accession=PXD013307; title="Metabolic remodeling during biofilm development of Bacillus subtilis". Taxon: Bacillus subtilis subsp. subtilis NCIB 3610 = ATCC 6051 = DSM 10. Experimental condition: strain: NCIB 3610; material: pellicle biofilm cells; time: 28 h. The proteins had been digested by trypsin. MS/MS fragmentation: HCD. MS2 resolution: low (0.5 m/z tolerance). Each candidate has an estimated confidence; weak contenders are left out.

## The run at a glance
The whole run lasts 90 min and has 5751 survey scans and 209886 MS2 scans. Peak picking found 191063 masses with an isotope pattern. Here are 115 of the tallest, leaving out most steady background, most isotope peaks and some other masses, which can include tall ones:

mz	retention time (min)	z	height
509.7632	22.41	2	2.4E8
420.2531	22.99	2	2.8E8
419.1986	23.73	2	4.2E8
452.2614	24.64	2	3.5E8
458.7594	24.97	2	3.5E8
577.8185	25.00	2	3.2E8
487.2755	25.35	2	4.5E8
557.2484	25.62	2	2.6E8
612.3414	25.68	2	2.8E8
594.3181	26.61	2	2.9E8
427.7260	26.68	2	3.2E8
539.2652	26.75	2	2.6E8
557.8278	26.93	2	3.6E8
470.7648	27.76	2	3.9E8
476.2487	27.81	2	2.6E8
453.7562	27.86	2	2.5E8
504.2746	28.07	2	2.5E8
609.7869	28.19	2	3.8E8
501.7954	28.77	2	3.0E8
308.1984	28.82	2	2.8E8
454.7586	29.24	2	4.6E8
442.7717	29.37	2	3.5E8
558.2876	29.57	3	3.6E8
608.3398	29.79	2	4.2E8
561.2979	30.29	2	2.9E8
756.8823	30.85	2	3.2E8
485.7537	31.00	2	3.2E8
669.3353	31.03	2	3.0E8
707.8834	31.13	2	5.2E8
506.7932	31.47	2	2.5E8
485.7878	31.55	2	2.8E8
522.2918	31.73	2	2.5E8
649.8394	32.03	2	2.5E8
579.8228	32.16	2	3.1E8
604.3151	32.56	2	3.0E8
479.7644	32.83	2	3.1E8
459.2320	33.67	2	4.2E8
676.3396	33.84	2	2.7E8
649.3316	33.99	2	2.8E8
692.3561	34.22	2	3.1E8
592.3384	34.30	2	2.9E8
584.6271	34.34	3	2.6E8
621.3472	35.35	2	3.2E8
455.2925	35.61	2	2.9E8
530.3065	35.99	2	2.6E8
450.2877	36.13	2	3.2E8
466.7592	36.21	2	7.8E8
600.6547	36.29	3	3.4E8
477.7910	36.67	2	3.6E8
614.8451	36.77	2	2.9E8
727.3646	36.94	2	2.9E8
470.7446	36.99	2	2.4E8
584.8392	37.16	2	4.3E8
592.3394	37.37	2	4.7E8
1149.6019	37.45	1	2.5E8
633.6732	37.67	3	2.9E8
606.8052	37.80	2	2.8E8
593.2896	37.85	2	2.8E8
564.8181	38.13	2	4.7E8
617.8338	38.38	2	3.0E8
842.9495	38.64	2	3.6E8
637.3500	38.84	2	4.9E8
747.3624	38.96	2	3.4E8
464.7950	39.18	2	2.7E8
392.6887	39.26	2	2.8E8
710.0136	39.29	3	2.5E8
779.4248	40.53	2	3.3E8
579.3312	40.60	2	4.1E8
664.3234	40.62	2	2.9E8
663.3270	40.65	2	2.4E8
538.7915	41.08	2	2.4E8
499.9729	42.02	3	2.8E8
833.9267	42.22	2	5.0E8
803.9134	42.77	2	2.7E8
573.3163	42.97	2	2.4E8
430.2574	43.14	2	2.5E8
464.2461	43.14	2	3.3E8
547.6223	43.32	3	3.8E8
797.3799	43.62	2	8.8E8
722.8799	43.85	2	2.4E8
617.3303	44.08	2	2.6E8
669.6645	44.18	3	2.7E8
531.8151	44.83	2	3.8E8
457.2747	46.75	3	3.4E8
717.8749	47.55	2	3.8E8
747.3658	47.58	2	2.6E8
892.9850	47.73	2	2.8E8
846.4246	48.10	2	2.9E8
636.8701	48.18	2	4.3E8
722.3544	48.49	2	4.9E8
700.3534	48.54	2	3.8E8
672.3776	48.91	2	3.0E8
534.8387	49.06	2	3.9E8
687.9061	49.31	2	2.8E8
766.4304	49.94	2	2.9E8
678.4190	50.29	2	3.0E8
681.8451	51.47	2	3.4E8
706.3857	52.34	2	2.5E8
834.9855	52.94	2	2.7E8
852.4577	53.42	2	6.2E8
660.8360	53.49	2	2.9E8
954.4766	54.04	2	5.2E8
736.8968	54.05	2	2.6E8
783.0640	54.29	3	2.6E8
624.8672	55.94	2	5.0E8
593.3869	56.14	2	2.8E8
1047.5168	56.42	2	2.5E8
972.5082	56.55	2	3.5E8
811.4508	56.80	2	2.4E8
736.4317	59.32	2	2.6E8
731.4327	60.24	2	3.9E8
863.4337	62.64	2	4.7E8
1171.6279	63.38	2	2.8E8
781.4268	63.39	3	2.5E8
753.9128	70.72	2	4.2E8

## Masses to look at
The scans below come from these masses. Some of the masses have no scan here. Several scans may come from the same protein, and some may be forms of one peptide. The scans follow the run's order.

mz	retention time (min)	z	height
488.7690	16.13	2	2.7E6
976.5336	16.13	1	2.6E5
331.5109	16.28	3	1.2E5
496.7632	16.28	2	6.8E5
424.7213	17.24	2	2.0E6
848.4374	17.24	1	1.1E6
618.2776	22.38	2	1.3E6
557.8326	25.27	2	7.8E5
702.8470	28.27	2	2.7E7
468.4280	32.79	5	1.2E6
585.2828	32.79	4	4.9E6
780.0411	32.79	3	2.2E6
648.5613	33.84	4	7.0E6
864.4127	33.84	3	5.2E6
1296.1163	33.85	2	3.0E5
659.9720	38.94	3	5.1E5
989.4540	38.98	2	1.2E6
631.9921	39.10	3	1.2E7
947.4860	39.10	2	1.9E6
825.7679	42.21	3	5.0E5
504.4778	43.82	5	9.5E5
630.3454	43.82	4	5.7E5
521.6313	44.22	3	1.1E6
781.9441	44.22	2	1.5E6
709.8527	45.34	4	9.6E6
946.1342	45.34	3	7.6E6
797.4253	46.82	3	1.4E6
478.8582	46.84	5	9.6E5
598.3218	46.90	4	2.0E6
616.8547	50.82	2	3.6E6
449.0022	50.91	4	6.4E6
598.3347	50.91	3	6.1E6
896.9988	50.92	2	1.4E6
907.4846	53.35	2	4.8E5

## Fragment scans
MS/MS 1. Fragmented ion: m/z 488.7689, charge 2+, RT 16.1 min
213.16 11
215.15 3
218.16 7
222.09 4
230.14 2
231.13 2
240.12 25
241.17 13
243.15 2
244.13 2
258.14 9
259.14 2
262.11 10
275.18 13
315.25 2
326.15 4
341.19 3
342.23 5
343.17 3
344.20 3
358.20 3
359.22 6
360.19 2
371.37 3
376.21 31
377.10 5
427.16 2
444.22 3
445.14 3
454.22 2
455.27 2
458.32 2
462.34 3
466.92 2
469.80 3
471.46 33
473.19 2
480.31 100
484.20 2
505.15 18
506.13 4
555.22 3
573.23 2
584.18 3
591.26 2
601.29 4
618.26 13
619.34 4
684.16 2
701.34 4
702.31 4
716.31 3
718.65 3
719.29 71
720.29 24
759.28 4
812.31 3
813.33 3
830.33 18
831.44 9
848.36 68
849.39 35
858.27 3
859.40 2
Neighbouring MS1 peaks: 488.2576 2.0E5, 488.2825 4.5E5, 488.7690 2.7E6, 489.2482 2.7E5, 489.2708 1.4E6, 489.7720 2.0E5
Ion assignments: y2 +AK = 218.16 | y3 +G = 275.18 | y4 +T = 376.21 | y5 +E = 505.15 | y6 +I = 618.26 | y7 +T = 719.29 | y8 +E = 848.36 | b2 +KE = 258.14 | b7 = 759.28 | b8 +A = 830.33 | y4-H2O = 358.20 | y7-H2O = 701.34 | b2-H2O = 240.12 | b3-H2O = 341.19 | b4-H2O = 454.22 | b4-NH3 = 455.27 | b5-NH3 = 584.18 | b8-H2O = 812.31 | a2 = 230.14 | a4 = 444.22 | y4 iso1 = 377.10 | y5 iso1 = 506.13 | y6 iso1 = 619.34 | y7 iso1 = 720.29 | b8 iso1 = 831.44 | y8 iso1 = 849.39
What it could be: {"KETIETGAK": "99%"}

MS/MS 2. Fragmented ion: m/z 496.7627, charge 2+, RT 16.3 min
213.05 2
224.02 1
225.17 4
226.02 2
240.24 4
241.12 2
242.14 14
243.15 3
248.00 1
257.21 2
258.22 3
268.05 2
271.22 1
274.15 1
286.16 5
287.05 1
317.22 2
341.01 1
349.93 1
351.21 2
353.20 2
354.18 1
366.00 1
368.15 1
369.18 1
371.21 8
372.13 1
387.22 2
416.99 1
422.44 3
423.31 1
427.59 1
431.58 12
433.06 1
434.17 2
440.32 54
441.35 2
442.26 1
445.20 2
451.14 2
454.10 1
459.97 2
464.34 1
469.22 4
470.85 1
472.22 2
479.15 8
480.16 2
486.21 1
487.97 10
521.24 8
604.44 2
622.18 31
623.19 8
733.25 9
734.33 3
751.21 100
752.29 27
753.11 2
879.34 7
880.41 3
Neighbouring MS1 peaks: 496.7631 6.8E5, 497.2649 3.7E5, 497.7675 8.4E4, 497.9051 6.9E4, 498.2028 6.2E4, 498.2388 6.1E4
Ion assignments: y3 +C[Carbamidomethyl]VR = 434.17 | y4 +S = 521.24 | y5 +T = 622.18 | y6 +E = 751.21 | y7 +K = 879.34 | y7++ = 440.32 | b2 +IK = 242.14 | b3 +E = 371.21 | b4 +T = 472.22 | y6-H2O = 733.25 | b2-NH3 = 225.17 | b3-H2O = 353.20 | y7-H2O++ or y7-NH3++ = 431.58 | parent-H2O++ = 487.97 | b3 iso1 = 372.13 | y5 iso1 = 623.19 | y6 iso1 = 752.29 | y7 iso1 = 880.41
What it could be: {"IKETSC[Carbamidomethyl]VR": "99%"}

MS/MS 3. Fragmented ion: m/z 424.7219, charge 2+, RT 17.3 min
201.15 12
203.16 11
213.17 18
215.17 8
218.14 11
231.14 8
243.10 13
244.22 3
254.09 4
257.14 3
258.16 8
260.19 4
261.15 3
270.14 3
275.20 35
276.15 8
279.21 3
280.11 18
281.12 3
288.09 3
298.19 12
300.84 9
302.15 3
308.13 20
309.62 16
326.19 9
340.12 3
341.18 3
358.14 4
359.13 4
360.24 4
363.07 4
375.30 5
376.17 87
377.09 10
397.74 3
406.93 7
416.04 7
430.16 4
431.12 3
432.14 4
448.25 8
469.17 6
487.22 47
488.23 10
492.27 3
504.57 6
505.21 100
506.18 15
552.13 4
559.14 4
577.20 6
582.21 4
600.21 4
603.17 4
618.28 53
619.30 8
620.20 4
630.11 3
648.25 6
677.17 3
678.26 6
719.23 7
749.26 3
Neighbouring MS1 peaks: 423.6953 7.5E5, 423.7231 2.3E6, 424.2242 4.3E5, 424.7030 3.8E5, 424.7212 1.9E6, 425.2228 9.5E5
Against scan 1, the neutral mass is about 128.09 Da lighter. Shared peaks include that scan's y2, y3, y4, y5 and y6.
Ion assignments: y2 +AK = 218.14 | y3 +G = 275.20 | y4 +T = 376.17 | y5 +E = 505.21 | y6 +I = 618.28 | y6++ = 309.62 | b2 +ET = 231.14 | y2-NH3 = 201.15 | y3-H2O = 257.14 | y3-NH3 = 258.16 | y4-H2O = 358.14 | y4-NH3 = 359.13 | y6-H2O++ = 300.84 | b2-H2O = 213.17 | b3-H2O = 326.19 | a2 = 203.16 | y4 iso1 = 377.09 | y5 iso1 = 506.18 | y6 iso1 = 619.30
What it could be: {"ETIETGAK": "99%"}

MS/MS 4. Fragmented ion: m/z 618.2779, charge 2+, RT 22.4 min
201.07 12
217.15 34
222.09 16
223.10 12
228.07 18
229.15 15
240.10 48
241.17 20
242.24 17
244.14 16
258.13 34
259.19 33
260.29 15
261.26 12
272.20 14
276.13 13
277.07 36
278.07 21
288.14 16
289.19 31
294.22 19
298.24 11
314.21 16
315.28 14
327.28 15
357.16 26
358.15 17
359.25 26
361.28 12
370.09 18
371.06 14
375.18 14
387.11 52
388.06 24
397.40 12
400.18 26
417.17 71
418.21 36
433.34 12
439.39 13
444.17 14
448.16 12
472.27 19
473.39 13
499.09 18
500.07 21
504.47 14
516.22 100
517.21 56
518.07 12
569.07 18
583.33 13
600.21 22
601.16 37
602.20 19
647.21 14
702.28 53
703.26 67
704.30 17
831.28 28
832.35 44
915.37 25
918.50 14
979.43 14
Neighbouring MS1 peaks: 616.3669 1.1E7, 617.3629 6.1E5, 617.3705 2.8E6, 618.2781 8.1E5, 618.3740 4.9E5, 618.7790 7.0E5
Ion assignments: y2 +NR = 289.19 | y3 +Q = 417.17 | y4 +V = 516.22 | y5 +W = 702.28 | y6 +E = 831.28 | b2 +EQ = 258.13 | y3-NH3 = 400.18 | b2-H2O = 240.10 | b3-H2O = 387.11
What it could be: {"EQM[Oxidation]EWVQNR": "99%"}

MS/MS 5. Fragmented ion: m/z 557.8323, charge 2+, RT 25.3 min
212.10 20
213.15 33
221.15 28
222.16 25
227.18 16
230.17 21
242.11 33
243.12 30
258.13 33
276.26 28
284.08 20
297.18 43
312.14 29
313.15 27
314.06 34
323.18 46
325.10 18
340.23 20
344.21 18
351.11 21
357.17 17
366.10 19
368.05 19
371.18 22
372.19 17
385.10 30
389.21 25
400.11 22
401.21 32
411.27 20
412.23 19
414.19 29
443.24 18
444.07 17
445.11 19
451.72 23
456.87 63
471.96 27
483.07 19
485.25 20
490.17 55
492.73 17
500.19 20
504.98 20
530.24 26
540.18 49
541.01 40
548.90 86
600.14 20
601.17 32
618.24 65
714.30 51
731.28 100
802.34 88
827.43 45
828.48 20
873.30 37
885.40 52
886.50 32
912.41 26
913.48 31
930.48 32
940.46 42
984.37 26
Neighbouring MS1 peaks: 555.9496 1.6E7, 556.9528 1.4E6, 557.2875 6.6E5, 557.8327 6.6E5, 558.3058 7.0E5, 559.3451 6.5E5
Ion assignments: y3 +LIR = 401.21 | y4 +E = 530.24 | y7++ +SRE = 451.72 | b2 +IV = 213.15 | b6 = 714.30 | b7 +L = 827.43 | b8 +I = 940.46 | parent-H2O++ = 548.90 | b7 iso1 = 828.48
What it could be: {"IVSREELIR": "60%"}

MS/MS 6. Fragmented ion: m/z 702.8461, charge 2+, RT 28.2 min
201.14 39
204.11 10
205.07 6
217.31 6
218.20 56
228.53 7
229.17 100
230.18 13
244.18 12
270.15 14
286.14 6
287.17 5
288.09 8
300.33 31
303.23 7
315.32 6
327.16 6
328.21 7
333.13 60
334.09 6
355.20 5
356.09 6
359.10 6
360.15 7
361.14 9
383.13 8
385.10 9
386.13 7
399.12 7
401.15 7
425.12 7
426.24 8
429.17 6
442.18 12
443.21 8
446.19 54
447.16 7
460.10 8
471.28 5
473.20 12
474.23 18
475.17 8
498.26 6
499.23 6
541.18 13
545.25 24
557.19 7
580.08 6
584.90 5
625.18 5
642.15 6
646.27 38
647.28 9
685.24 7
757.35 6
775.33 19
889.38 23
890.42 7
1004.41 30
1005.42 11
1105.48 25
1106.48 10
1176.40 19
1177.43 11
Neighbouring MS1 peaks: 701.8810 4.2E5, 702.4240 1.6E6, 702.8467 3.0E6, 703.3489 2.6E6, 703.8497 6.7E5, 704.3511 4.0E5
Ion assignments: y2 +AK = 218.20 | y3 +D = 333.13 | y4 +I = 446.19 | y5 +V = 545.25 | y6 +T = 646.27 | y7 +E = 775.33 | y8 +N = 889.38 | y9 +D = 1004.41 | y10 +T = 1105.48 | y11 +A = 1176.40 | b2 +LD = 229.17 | b4 +AT = 401.15 | y4-NH3 = 429.17 | y7-H2O = 757.35 | b4-H2O = 383.13 | b5-H2O = 498.26 | a2 = 201.14 | y4 iso1 = 447.16 | y6 iso1 = 647.28 | y8 iso1 = 890.42 | y9 iso1 = 1005.42 | y10 iso1 = 1106.48 | y11 iso1 = 1177.43
What it could be: {"LDATDNETVIDAK": "99%"}

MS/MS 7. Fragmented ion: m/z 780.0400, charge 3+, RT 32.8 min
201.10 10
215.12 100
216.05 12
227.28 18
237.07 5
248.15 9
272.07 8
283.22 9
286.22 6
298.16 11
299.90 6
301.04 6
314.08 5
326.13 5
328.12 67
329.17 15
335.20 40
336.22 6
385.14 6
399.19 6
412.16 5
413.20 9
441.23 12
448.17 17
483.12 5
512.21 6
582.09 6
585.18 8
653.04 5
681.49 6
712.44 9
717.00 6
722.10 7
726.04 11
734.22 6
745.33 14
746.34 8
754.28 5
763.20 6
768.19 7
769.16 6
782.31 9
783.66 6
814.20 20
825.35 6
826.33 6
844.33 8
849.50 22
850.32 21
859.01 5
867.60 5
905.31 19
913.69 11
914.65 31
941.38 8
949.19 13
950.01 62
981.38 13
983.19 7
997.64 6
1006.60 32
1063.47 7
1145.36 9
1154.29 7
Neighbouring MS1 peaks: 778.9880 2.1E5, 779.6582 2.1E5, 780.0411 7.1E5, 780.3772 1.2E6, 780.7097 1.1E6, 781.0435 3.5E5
Ion assignments: y2 +TK = 248.15 | y3 +S = 335.20 | y4 +I = 448.17 | y5 +H = 585.18 | y6 +C[Carbamidomethyl] = 745.33 | y7 +V = 844.33 | y8 +H = 981.38 | y13++ = 814.20 | y14++ +A = 849.50 | y15++ +E = 913.69 | b2 +DV = 215.12 | b3 +L = 328.12 | b4 +L = 441.23 | b5 +A = 512.21 | y7-H2O = 826.33 | a4 = 413.20 | b7 or y11-H2O++ = 712.44 | y6 iso1 = 746.34
What it could be: {"DVLLAEAANC[Carbamidomethyl]HYHVC[Carbamidomethyl]HISTK": "99%"}

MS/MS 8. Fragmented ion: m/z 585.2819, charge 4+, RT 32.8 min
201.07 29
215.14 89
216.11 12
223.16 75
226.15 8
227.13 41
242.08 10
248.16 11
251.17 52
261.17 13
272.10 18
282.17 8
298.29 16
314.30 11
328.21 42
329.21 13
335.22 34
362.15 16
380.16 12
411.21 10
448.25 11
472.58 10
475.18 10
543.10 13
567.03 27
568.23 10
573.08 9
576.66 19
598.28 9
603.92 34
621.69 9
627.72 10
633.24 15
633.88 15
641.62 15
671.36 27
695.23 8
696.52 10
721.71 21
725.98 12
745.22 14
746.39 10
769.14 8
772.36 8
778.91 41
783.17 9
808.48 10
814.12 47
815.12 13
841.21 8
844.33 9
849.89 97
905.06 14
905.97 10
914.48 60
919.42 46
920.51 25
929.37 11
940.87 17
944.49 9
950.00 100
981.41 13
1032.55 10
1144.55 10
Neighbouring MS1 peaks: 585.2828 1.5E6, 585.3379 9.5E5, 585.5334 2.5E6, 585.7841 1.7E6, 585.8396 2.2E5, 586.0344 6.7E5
Same neutral mass as scan 7, at another charge and at about the same time. Recurring here: that scan's b3, y2, y3, y4, y6, y7, y8 and y13++.
Ion assignments: y2 +TK = 248.16 | y3 +S = 335.22 | y4 +I = 448.25 | y6 +C[Carbamidomethyl]H = 745.22 | y7 +V = 844.33 | y8 +H = 981.41 | y9 +Y = 1144.55 | y9++ = 573.08 | y11++ +C[Carbamidomethyl]H = 721.71 | y13++ +AN = 814.12 | y13+++ = 543.10 | b2 +DV = 215.14 | b3 +L = 328.21 | b11++ = 598.28 | y12-H2O++ = 769.14 | y10++ or b6 = 641.62
What it could be: {"DVLLAEAANC[Carbamidomethyl]HYHVC[Carbamidomethyl]HISTK": "99%"}

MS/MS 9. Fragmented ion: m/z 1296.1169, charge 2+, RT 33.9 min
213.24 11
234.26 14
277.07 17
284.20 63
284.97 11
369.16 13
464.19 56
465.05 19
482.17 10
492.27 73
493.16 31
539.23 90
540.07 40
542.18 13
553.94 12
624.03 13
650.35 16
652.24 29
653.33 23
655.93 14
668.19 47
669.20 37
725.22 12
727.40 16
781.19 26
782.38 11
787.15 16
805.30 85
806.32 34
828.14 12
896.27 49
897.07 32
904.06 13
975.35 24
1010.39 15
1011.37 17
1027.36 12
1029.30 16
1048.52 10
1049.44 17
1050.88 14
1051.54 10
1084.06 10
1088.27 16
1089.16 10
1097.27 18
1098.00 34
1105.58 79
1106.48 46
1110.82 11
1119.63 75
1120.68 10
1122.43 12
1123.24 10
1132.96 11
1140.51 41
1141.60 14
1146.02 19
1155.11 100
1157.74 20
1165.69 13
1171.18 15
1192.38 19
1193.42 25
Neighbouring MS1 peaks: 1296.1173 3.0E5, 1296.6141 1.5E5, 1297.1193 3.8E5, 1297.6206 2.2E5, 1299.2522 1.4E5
Ion assignments: y4 = 482.17 | y5 +G = 539.23 | y6 +E = 668.19 | y7 +H = 805.30 | y10 +GSV = 1048.52 | y11 +G = 1105.58 | b3 +AIV = 284.20 | b5 +AH = 492.27 | b6 +C[Carbamidomethyl] = 652.24 | b7 +E = 781.19 | b8 +D = 896.27 | b9 +N = 1010.39 | b10 +S = 1097.27 | b11-H2O = 1192.38 | b11-NH3 = 1193.42 | a5 or y4-H2O = 464.19 | b5 iso1 = 493.16 | y5 iso1 = 540.07 | b7 iso1 = 782.38 | y7 iso1 = 806.32 | y11 iso1 = 1106.48
What it could be: {"AIVAHC[Carbamidomethyl]EDNSLIYGGSVHEGTFSK": "99%"}

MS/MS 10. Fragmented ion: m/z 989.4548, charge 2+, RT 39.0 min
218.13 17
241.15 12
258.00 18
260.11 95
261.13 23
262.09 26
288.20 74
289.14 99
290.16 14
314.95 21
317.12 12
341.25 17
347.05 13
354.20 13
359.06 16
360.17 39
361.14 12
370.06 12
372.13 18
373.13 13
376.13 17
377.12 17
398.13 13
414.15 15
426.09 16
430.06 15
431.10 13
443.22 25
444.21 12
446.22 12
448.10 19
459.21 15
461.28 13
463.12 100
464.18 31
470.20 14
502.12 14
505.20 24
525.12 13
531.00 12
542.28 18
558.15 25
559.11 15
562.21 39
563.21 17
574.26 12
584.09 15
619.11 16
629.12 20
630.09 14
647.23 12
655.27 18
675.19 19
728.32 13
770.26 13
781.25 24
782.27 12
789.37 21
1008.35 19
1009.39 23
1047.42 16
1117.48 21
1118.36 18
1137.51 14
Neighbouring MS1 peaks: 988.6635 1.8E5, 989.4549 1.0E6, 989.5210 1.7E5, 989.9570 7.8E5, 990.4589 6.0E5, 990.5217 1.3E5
Ion assignments: y2 +DK = 262.09 | y3 +N = 376.13 | y4 +S = 463.12 | y5 +V = 562.21 | y6 +L = 675.19 | y7 +N = 789.37 | y10 +AEQ = 1117.48 | b2 +TW = 288.20 | b3 +C[Carbamidomethyl] = 448.10 | b4 +G = 505.20 | b6 +AA = 647.23 | y3-NH3 = 359.06 | b3-H2O = 430.06 | b5-H2O = 558.15 | b6-H2O = 629.12 | a2 = 260.11 | a6 = 619.11 | b7-H2O or y14-H2O++ = 728.32 | y4 iso1 = 464.18 | y5 iso1 = 563.21
What it could be: {"TWC[Carbamidomethyl]GAAVDAEQNLVSNDK": "99%"}

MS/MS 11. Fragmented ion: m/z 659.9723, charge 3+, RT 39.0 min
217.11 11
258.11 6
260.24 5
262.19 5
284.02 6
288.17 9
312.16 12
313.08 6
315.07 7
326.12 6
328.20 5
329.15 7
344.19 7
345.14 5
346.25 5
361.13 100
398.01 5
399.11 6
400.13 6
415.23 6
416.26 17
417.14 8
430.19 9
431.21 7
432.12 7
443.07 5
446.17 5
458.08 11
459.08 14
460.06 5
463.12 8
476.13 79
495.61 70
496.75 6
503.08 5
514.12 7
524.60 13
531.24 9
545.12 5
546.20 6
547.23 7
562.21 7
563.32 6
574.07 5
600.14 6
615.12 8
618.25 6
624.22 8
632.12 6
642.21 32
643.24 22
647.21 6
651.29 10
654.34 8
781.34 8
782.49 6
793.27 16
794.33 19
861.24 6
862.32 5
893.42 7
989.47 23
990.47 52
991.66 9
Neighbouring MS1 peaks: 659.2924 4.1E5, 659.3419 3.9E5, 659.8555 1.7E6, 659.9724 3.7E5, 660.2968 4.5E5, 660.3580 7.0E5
Same neutral mass as scan 10, at another charge and at about the same time. The peaks in common include scan 10's b2, b6, y2, y4 and y5.
Ion assignments: y2 +DK = 262.19 | y4 +SN = 463.12 | y5 +V = 562.21 | b2 +TW = 288.17 | b6 = 647.21 | b8 +VD = 861.24 | b10++ +AE = 531.24 | b3-H2O = 430.19 | a2 = 260.24
What it could be: {"TWC[Carbamidomethyl]GAAVDAEQNLVSNDK": "90%"}

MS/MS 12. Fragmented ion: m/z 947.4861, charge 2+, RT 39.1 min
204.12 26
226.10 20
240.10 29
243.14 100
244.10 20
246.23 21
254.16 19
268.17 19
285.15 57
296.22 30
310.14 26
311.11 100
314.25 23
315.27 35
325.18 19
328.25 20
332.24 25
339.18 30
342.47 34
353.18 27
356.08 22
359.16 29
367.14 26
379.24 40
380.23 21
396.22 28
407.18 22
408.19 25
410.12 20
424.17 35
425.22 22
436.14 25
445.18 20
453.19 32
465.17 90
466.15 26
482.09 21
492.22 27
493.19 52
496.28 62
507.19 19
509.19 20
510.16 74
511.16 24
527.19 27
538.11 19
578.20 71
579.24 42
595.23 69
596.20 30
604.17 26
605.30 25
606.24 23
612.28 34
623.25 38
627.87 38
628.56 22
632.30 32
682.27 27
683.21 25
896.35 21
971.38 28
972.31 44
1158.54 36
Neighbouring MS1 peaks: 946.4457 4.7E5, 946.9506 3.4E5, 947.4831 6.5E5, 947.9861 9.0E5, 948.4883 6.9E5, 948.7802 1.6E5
Ion assignments: y2 +AR = 246.23 | y3 +I = 359.16 | y4 +H = 496.28 | y5 +V = 595.23 | y6 +S = 682.27 | y8 +C[Carbamidomethyl]E = 971.38 | y11++ +PSV = 627.87 | b3 +ANG = 243.14 | b4 +L = 356.08 | b6 +NG = 527.19 | b3-NH3 = 226.10 | b4-NH3 = 339.18 | b5-NH3 = 453.19 | b6-H2O = 509.19 | b6-NH3 = 510.16 | b7-NH3 = 623.25 | a4 = 328.25 | b6-NH3 iso1 = 511.16 | y5 iso1 = 596.20
What it could be: {"ANGLNGIPSVC[Carbamidomethyl]ESVHIAR": "99%"}

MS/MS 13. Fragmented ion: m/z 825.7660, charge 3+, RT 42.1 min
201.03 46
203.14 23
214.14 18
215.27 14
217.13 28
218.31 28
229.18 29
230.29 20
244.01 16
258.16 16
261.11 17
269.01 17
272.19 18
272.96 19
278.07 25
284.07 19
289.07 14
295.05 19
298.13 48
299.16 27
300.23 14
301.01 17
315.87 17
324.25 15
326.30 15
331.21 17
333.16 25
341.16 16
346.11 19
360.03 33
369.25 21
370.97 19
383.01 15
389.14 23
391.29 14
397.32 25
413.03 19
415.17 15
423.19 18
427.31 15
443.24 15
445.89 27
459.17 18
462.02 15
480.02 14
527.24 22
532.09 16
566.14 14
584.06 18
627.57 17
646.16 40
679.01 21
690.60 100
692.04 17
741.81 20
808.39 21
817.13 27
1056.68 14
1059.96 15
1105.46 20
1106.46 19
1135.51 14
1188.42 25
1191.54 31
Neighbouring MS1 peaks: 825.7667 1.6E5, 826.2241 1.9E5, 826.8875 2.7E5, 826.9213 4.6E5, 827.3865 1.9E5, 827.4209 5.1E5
Ion assignments: y3 +DAK = 333.16 | y10 = 1105.46 | y23++ = 1188.42 | b2 +VT = 201.03 | b3 +G = 258.16 | y5-H2O or b11-H2O++ = 527.24 | y6 or y12++ = 646.16
What it could be: {"VTGETITAIGKLDATDNETVIDAK": "90%"}

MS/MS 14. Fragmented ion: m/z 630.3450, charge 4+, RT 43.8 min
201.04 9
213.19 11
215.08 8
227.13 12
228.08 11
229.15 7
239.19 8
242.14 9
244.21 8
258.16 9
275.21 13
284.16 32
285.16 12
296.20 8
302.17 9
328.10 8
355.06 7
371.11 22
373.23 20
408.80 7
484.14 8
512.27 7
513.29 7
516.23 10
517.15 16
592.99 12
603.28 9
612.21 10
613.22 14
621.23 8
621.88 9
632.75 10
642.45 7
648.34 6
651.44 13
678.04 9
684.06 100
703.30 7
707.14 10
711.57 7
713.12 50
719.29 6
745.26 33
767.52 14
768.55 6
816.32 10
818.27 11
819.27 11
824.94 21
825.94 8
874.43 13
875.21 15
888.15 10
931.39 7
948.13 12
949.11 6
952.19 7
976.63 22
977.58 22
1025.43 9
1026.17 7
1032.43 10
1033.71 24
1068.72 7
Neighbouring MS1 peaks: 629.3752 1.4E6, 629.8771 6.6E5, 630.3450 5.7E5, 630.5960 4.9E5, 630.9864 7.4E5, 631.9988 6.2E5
Ion assignments: y2 +KK = 275.21 | y10++ = 592.99 | y11++ +V = 642.45 | y13++ +LH = 767.52 | y13+++ = 512.27 | y14++ +D = 824.94 | y15++ +V = 874.43 | y16++ +F = 948.13 | y17++ +G = 976.63 | y17+++ = 651.44 | y18++ +P = 1025.43 | y18+++ = 684.06 | y19++ +S = 1068.72 | y19+++ = 713.12 | b3 +GLL = 284.16 | b16++ = 888.15 | y2-NH3 = 258.16
What it could be: {"GLLVSPGFVDLHVHFREPGGEKK": "99%"}

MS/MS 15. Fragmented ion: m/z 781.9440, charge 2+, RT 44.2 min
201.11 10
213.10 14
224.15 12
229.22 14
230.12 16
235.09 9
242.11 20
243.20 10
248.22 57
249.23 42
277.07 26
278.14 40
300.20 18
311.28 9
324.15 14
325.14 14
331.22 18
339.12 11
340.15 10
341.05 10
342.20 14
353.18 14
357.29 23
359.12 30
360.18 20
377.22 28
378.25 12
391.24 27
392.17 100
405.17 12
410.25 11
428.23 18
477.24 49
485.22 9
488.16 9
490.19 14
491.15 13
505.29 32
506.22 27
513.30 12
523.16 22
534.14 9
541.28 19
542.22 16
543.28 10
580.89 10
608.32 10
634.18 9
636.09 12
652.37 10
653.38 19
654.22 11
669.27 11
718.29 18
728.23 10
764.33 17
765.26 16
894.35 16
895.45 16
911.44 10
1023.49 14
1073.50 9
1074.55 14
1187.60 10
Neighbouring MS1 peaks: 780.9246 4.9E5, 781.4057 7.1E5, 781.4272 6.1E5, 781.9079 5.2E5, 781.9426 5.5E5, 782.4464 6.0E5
Ion assignments: y2 +TK = 248.22 | y3 +E = 377.22 | y4 +I = 490.19 | y5 +Y = 653.38 | y7++ +GA = 391.24 | b2 +KL = 242.11 | b3 +D = 357.29 | b4 +A = 428.23 | b5 +L = 541.28 | b6 +Q = 669.27 | b7++ +L = 392.17 | y2-H2O = 230.12 | b2-H2O = 224.15 | b3-H2O = 339.12 | b4-H2O = 410.25 | b6-NH3 = 652.37 | a5 = 513.30
What it could be: {"KLDALQLGAYIETK": "99%"}

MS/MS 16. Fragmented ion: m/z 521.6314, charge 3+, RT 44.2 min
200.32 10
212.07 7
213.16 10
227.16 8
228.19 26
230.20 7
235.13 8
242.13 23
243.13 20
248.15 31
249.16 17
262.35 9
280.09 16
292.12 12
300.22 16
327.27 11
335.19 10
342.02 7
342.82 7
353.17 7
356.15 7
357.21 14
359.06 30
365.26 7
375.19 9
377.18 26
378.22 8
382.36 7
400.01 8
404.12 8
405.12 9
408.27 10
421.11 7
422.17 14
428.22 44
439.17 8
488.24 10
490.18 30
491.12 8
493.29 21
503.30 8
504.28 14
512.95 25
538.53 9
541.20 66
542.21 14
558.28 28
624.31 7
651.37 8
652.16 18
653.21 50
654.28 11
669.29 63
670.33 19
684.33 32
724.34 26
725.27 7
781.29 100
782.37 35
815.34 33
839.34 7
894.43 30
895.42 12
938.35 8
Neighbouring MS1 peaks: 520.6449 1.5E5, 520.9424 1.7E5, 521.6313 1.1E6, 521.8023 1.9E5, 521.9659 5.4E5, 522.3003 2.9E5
The same neutral mass as scan 15, at another charge and at about the same time. The peaks in common include that scan's b3, b4, b5, b6, y2, y3, y4 and y5.
Ion assignments: y2 +TK = 248.15 | y3 +E = 377.18 | y4 +I = 490.18 | y5 +Y = 653.21 | y5++ = 327.27 | y6 +A = 724.34 | y7 +G = 781.29 | y8 +L = 894.43 | b2 +KL = 242.13 | b3 +D = 357.21 | b4 +A = 428.22 | b5 +L = 541.20 | b6 +Q = 669.29 | b6++ = 335.19 | b8 +LG = 839.34 | b6-H2O = 651.37 | y3 iso1 = 378.22 | y4 iso1 = 491.12 | b5 iso1 = 542.21 | y5 iso1 = 654.28 | b6 iso1 = 670.33 | y6 iso1 = 725.27 | y8 iso1 = 895.42
What it could be: {"KLDALQLGAYIETK": "99%"}

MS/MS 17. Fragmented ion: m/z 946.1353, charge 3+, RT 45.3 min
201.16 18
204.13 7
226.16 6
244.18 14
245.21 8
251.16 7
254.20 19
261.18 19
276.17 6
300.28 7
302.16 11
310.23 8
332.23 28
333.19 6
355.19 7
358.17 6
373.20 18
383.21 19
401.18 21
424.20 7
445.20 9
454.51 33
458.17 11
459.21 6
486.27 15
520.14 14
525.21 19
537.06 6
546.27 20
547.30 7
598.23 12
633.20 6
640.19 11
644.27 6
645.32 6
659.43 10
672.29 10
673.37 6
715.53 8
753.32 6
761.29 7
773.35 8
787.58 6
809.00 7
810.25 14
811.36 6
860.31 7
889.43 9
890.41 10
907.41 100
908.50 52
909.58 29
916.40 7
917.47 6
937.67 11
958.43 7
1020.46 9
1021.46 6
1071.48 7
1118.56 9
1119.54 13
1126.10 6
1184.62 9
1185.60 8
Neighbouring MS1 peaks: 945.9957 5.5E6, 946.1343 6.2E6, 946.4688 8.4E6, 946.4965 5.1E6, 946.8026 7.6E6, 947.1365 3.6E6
Ion assignments: y2 +YK = 310.23 | y3 +N = 424.20 | y4 +T = 525.21 | y5 +D = 640.19 | y6 +L = 753.32 | y7 +G = 810.25 | y8 +P = 907.41 | y8++ = 454.51 | y9 +I = 1020.46 | b2 +VT = 201.16 | b4 +AE = 401.18 | b9 = 958.43 | b10 +L = 1071.48 | b11 +L = 1184.62 | y8-H2O = 889.43 | y8-NH3 = 890.41 | y10-NH3 = 1118.56 | y13-H2O++ = 761.29 | b4-H2O = 383.21 | a3 = 244.18 | a4 = 373.20 | b3-H2O or y4-H2O++ = 254.20 | y7 iso1 = 811.36 | y8 iso1 = 908.50 | y9 iso1 = 1021.46 | b11 iso1 = 1185.60
What it could be: {"VTAEVSPHHLLLC[Carbamidomethyl]DEDIPGLDTNYK": "99%"}

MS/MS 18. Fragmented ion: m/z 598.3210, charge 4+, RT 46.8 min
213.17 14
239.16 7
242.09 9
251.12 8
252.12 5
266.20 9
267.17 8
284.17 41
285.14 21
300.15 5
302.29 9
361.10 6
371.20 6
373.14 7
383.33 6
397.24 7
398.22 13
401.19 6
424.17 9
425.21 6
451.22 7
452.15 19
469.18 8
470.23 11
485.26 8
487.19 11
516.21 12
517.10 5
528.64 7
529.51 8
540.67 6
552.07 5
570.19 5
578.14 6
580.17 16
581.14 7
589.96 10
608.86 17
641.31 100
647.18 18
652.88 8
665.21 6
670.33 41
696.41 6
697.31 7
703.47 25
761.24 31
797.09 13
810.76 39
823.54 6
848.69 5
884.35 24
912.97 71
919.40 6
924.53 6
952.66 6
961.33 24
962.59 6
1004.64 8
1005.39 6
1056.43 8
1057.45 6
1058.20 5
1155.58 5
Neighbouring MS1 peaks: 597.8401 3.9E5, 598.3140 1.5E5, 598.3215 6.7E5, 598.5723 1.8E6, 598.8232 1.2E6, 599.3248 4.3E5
Compared with scan 14, the neutral mass is about 128.10 Da lighter. Recurring here: scan 14's b3. Moved by the same mass, divided by the ion's charge: scan 14's y13++ to 703.47 (y12++ here), y14++ to 761.24 (y13++ here), y15++ to 810.76 (y14++ here), y16++ to 884.35 (y15++ here), y17+++ to 608.86 (y16+++ here).
Ion assignments: y5 = 487.19 | y8 +FRE = 919.40 | y9 +H = 1056.43 | y10 +V = 1155.58 | y11++ +H = 647.18 | y12++ +L = 703.47 | y13++ +D = 761.24 | y14++ +V = 810.76 | y15++ +F = 884.35 | y15+++ = 589.96 | y16+++ +G = 608.86 | y17++ +P = 961.33 | y17+++ = 641.31 | y18++ +S = 1004.64 | y18+++ = 670.33 | b3 +GLL = 284.17 | b4 +V = 383.33 | b5 +S = 470.23 | b20++ = 1058.20 | y4-NH3 = 373.14 | b3-H2O = 266.20 | b5-H2O = 452.15 | y9 iso1 = 1057.45
What it could be: {"GLLVSPGFVDLHVHFREPGGEK": "99%"}

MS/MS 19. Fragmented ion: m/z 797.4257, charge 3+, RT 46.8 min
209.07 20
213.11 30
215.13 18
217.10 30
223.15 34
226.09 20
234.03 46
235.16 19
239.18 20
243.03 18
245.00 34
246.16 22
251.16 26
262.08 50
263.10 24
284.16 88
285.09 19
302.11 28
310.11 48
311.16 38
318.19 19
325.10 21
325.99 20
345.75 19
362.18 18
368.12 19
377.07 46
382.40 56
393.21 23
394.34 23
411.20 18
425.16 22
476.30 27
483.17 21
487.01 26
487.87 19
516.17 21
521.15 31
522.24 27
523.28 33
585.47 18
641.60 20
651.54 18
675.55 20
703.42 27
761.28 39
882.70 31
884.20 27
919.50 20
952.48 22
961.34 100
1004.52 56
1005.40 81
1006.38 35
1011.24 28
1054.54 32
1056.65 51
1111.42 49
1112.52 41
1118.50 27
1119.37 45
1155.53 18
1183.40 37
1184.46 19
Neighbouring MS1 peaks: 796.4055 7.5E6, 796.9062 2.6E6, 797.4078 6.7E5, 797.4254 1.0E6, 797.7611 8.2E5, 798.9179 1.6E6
Same neutral mass as scan 18, at another charge and at about the same time. Recurring here: that scan's y5, y8, y9, y10, y13++, y15++, y17++ and y18++.
Ion assignments: y5 = 487.01 | y8 +FRE = 919.50 | y9 +H = 1056.65 | y10 +V = 1155.53 | y13++ +DLH = 761.28 | y15++ +FV = 884.20 | y17++ +PG = 961.34 | y18++ +S = 1004.52 | y19++ +V = 1054.54 | b3 +GLL = 284.16 | y12++ or y19+++ = 703.42
What it could be: {"GLLVSPGFVDLHVHFREPGGEK": "90%"}

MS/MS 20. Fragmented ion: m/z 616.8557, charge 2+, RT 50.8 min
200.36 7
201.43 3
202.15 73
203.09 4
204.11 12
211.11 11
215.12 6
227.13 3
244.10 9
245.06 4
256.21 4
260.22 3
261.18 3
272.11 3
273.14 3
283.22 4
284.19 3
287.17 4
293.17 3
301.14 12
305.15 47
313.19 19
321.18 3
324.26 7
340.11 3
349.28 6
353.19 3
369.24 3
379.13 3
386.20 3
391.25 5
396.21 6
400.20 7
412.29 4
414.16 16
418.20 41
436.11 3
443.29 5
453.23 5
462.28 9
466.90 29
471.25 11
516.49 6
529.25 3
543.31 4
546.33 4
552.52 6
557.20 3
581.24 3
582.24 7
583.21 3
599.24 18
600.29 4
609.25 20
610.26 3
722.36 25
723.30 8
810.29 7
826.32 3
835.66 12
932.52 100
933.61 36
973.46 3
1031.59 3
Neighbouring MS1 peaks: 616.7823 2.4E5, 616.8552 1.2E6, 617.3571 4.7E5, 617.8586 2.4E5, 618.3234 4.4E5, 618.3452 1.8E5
Ion assignments: y3 +SSR = 349.28 | y4 +L = 462.28 | y5 +F = 609.25 | y5++ = 305.15 | y6 +L = 722.36 | y7 +I = 835.66 | y7++ = 418.20 | y8 +P = 932.52 | y8++ = 466.90 | y9 +V = 1031.59 | b2 +SN = 202.15 | b3 +V = 301.14 | y2-H2O = 244.10 | b3-H2O = 283.22 | a3 = 273.14 | y5 iso1 = 610.26 | y6 iso1 = 723.30 | y8 iso1 = 933.61
What it could be: {"SNVPILFLSSR": "99%"}

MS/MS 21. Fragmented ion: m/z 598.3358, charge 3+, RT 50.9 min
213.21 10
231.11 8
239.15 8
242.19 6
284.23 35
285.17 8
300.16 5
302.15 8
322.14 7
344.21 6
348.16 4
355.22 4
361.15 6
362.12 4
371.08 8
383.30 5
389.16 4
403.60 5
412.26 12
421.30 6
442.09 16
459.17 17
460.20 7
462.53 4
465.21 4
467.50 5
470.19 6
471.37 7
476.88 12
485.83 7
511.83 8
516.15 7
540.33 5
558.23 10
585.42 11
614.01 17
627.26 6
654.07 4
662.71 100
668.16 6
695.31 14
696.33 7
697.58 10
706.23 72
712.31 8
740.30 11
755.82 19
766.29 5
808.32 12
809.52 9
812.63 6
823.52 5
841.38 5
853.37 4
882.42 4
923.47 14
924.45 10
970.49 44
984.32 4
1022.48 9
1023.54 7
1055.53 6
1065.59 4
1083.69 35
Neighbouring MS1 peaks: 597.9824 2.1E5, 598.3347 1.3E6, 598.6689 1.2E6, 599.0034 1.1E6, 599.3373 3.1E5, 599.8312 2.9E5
Against scan 18, the neutral mass is about 597.27 Da lighter. The peaks in common include that scan's b3, b4 and b5. Shifted by that mass, divided by the ion's charge: scan 18's y8 to 322.14 (y2 here), y9 to 459.17 (y3 here), y10 to 558.23 (y4 here), y11++ to 348.16 (y5++ here), y14++ to 511.83 (y8++ here).
Ion assignments: y2 +FR = 322.14 | y3 +H = 459.17 | y4 +V = 558.23 | y5 +H = 695.31 | y5++ = 348.16 | y6 +L = 808.32 | y7 +D = 923.47 | y8 +V = 1022.48 | y8++ = 511.83 | y9++ +F = 585.42 | y10++ +G = 614.01 | y11++ +P = 662.71 | y12++ +S = 706.23 | y13++ +V = 755.82 | b3 +GLL = 284.23 | b4 +V = 383.30 | b5 +S = 470.19 | a4 = 355.22 | y11+++ or y3-NH3 = 442.09 | y3 iso1 = 460.20 | y5 iso1 = 696.33 | y7 iso1 = 924.45 | y8 iso1 = 1023.54
What it could be: {"GLLVSPGFVDLHVHFR": "99%"}

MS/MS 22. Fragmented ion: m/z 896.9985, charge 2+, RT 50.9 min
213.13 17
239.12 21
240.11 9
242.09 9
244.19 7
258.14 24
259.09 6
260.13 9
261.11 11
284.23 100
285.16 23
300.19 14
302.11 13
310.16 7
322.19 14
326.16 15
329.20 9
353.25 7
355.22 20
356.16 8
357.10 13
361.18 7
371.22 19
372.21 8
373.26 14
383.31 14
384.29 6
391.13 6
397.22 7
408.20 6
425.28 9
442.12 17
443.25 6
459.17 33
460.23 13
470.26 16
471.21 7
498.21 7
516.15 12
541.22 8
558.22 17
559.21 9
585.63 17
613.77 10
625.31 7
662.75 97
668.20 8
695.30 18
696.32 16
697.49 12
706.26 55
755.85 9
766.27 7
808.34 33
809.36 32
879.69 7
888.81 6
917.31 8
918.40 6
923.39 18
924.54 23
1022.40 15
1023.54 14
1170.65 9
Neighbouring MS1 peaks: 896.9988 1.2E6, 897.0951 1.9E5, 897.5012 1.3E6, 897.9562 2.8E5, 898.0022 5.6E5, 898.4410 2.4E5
Same neutral mass as scan 21, in a different charge state and at about the same time. Shared peaks include scan 21's y4, y5, y6, y7, y8, y10++, y11++ and y12++.
Ion assignments: y2 +FR = 322.19 | y3 +H = 459.17 | y4 +V = 558.22 | y5 +H = 695.30 | y6 +L = 808.34 | y7 +D = 923.39 | y8 +V = 1022.40 | y10++ +GF = 613.77 | y11++ +P = 662.75 | y12++ +S = 706.26 | b3 +GLL = 284.23 | b4 +V = 383.31 | b5 +S = 470.26 | y3-NH3 = 442.12 | y4-NH3 = 541.22 | a4 = 355.22 | y3-NH3 iso1 = 443.25 | y3 iso1 = 460.23
What it could be: {"GLLVSPGFVDLHVHFR": "99%"}

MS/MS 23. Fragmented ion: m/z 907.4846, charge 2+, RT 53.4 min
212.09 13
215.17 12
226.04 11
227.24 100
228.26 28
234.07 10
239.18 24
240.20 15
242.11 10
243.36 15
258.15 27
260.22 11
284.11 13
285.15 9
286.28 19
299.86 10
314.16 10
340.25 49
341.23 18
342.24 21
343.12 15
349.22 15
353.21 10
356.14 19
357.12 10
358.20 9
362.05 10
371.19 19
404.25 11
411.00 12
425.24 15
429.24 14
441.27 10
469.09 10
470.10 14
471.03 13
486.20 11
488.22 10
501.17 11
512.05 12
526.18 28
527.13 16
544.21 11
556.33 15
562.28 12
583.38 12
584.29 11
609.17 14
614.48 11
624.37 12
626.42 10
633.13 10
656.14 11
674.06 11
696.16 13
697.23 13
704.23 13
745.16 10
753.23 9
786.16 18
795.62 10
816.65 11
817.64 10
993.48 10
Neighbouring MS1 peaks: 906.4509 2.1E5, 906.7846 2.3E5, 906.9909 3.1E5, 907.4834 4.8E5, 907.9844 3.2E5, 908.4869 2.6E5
Ion assignments: y2 +IK = 260.22 | y4 +HE = 526.18 | b2 +LL = 227.24 | b3 +L = 340.25 | y2-H2O = 242.11 | y3-H2O = 371.19 | a4 = 425.24
What it could be: {"LLLIEDDESLFHEIK": "90%"}

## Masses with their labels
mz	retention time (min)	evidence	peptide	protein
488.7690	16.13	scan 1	KETIETGAK	pyrC
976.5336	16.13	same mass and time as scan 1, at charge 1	KETIETGAK	pyrC
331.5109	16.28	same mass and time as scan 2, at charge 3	IKETSC[Carbamidomethyl]VR	pyrC
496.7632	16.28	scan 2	IKETSC[Carbamidomethyl]VR	pyrC
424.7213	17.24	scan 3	ETIETGAK	pyrC
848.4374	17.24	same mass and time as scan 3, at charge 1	ETIETGAK	pyrC
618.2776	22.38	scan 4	EQM[Oxidation]EWVQNR	pyrC
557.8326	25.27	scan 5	IVSREELIR (uncertain)	bceR, if the peptide is right
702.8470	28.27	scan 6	LDATDNETVIDAK	pyrC
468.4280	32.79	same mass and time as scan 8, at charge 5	DVLLAEAANC[Carbamidomethyl]HYHVC[Carbamidomethyl]HISTK	pyrC
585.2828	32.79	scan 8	DVLLAEAANC[Carbamidomethyl]HYHVC[Carbamidomethyl]HISTK	pyrC
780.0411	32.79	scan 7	DVLLAEAANC[Carbamidomethyl]HYHVC[Carbamidomethyl]HISTK	pyrC
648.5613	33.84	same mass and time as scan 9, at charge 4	AIVAHC[Carbamidomethyl]EDNSLIYGGSVHEGTFSK	pyrC
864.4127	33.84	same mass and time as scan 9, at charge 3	AIVAHC[Carbamidomethyl]EDNSLIYGGSVHEGTFSK	pyrC
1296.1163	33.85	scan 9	AIVAHC[Carbamidomethyl]EDNSLIYGGSVHEGTFSK	pyrC
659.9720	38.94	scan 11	TWC[Carbamidomethyl]GAAVDAEQNLVSNDK	bceR
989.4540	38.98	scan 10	TWC[Carbamidomethyl]GAAVDAEQNLVSNDK	bceR
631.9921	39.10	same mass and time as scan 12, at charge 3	ANGLNGIPSVC[Carbamidomethyl]ESVHIAR	pyrC
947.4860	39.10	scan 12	ANGLNGIPSVC[Carbamidomethyl]ESVHIAR	pyrC
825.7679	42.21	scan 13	VTGETITAIGKLDATDNETVIDAK	pyrC
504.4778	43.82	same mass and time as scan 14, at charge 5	GLLVSPGFVDLHVHFREPGGEKK	pyrC
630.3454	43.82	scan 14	GLLVSPGFVDLHVHFREPGGEKK	pyrC
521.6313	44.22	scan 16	KLDALQLGAYIETK	bceR
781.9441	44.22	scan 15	KLDALQLGAYIETK	bceR
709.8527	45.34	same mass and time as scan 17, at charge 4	VTAEVSPHHLLLC[Carbamidomethyl]DEDIPGLDTNYK	pyrC
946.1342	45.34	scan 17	VTAEVSPHHLLLC[Carbamidomethyl]DEDIPGLDTNYK	pyrC
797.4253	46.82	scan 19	GLLVSPGFVDLHVHFREPGGEK	pyrC
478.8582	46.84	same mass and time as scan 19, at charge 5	GLLVSPGFVDLHVHFREPGGEK	pyrC
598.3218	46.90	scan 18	GLLVSPGFVDLHVHFREPGGEK	pyrC
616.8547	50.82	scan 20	SNVPILFLSSR	bceR
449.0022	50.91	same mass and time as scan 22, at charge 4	GLLVSPGFVDLHVHFR	pyrC
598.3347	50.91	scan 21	GLLVSPGFVDLHVHFR	pyrC
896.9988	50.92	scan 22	GLLVSPGFVDLHVHFR	pyrC
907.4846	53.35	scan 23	LLLIEDDESLFHEIK	bceR

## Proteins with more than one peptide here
- Scans 1, 2, 3, 4, 6, 7, 8, 9, 12, 13, 14, 17, 18, 19, 21 and 22: 13 peptides of Dihydroorotase (pyrC, P25995). These scans cover residues 24-78, 102-118, 174-235 and 251-275 of its 428 residues.
- Scans 10, 11, 15, 16, 20 and 23: 4 peptides of Sensory transduction protein BceR (bceR, O34951). These scans cover residues 4-18, 71-81, 131-148 and 203-216 of its 231 residues. Scan 5 may belong here too.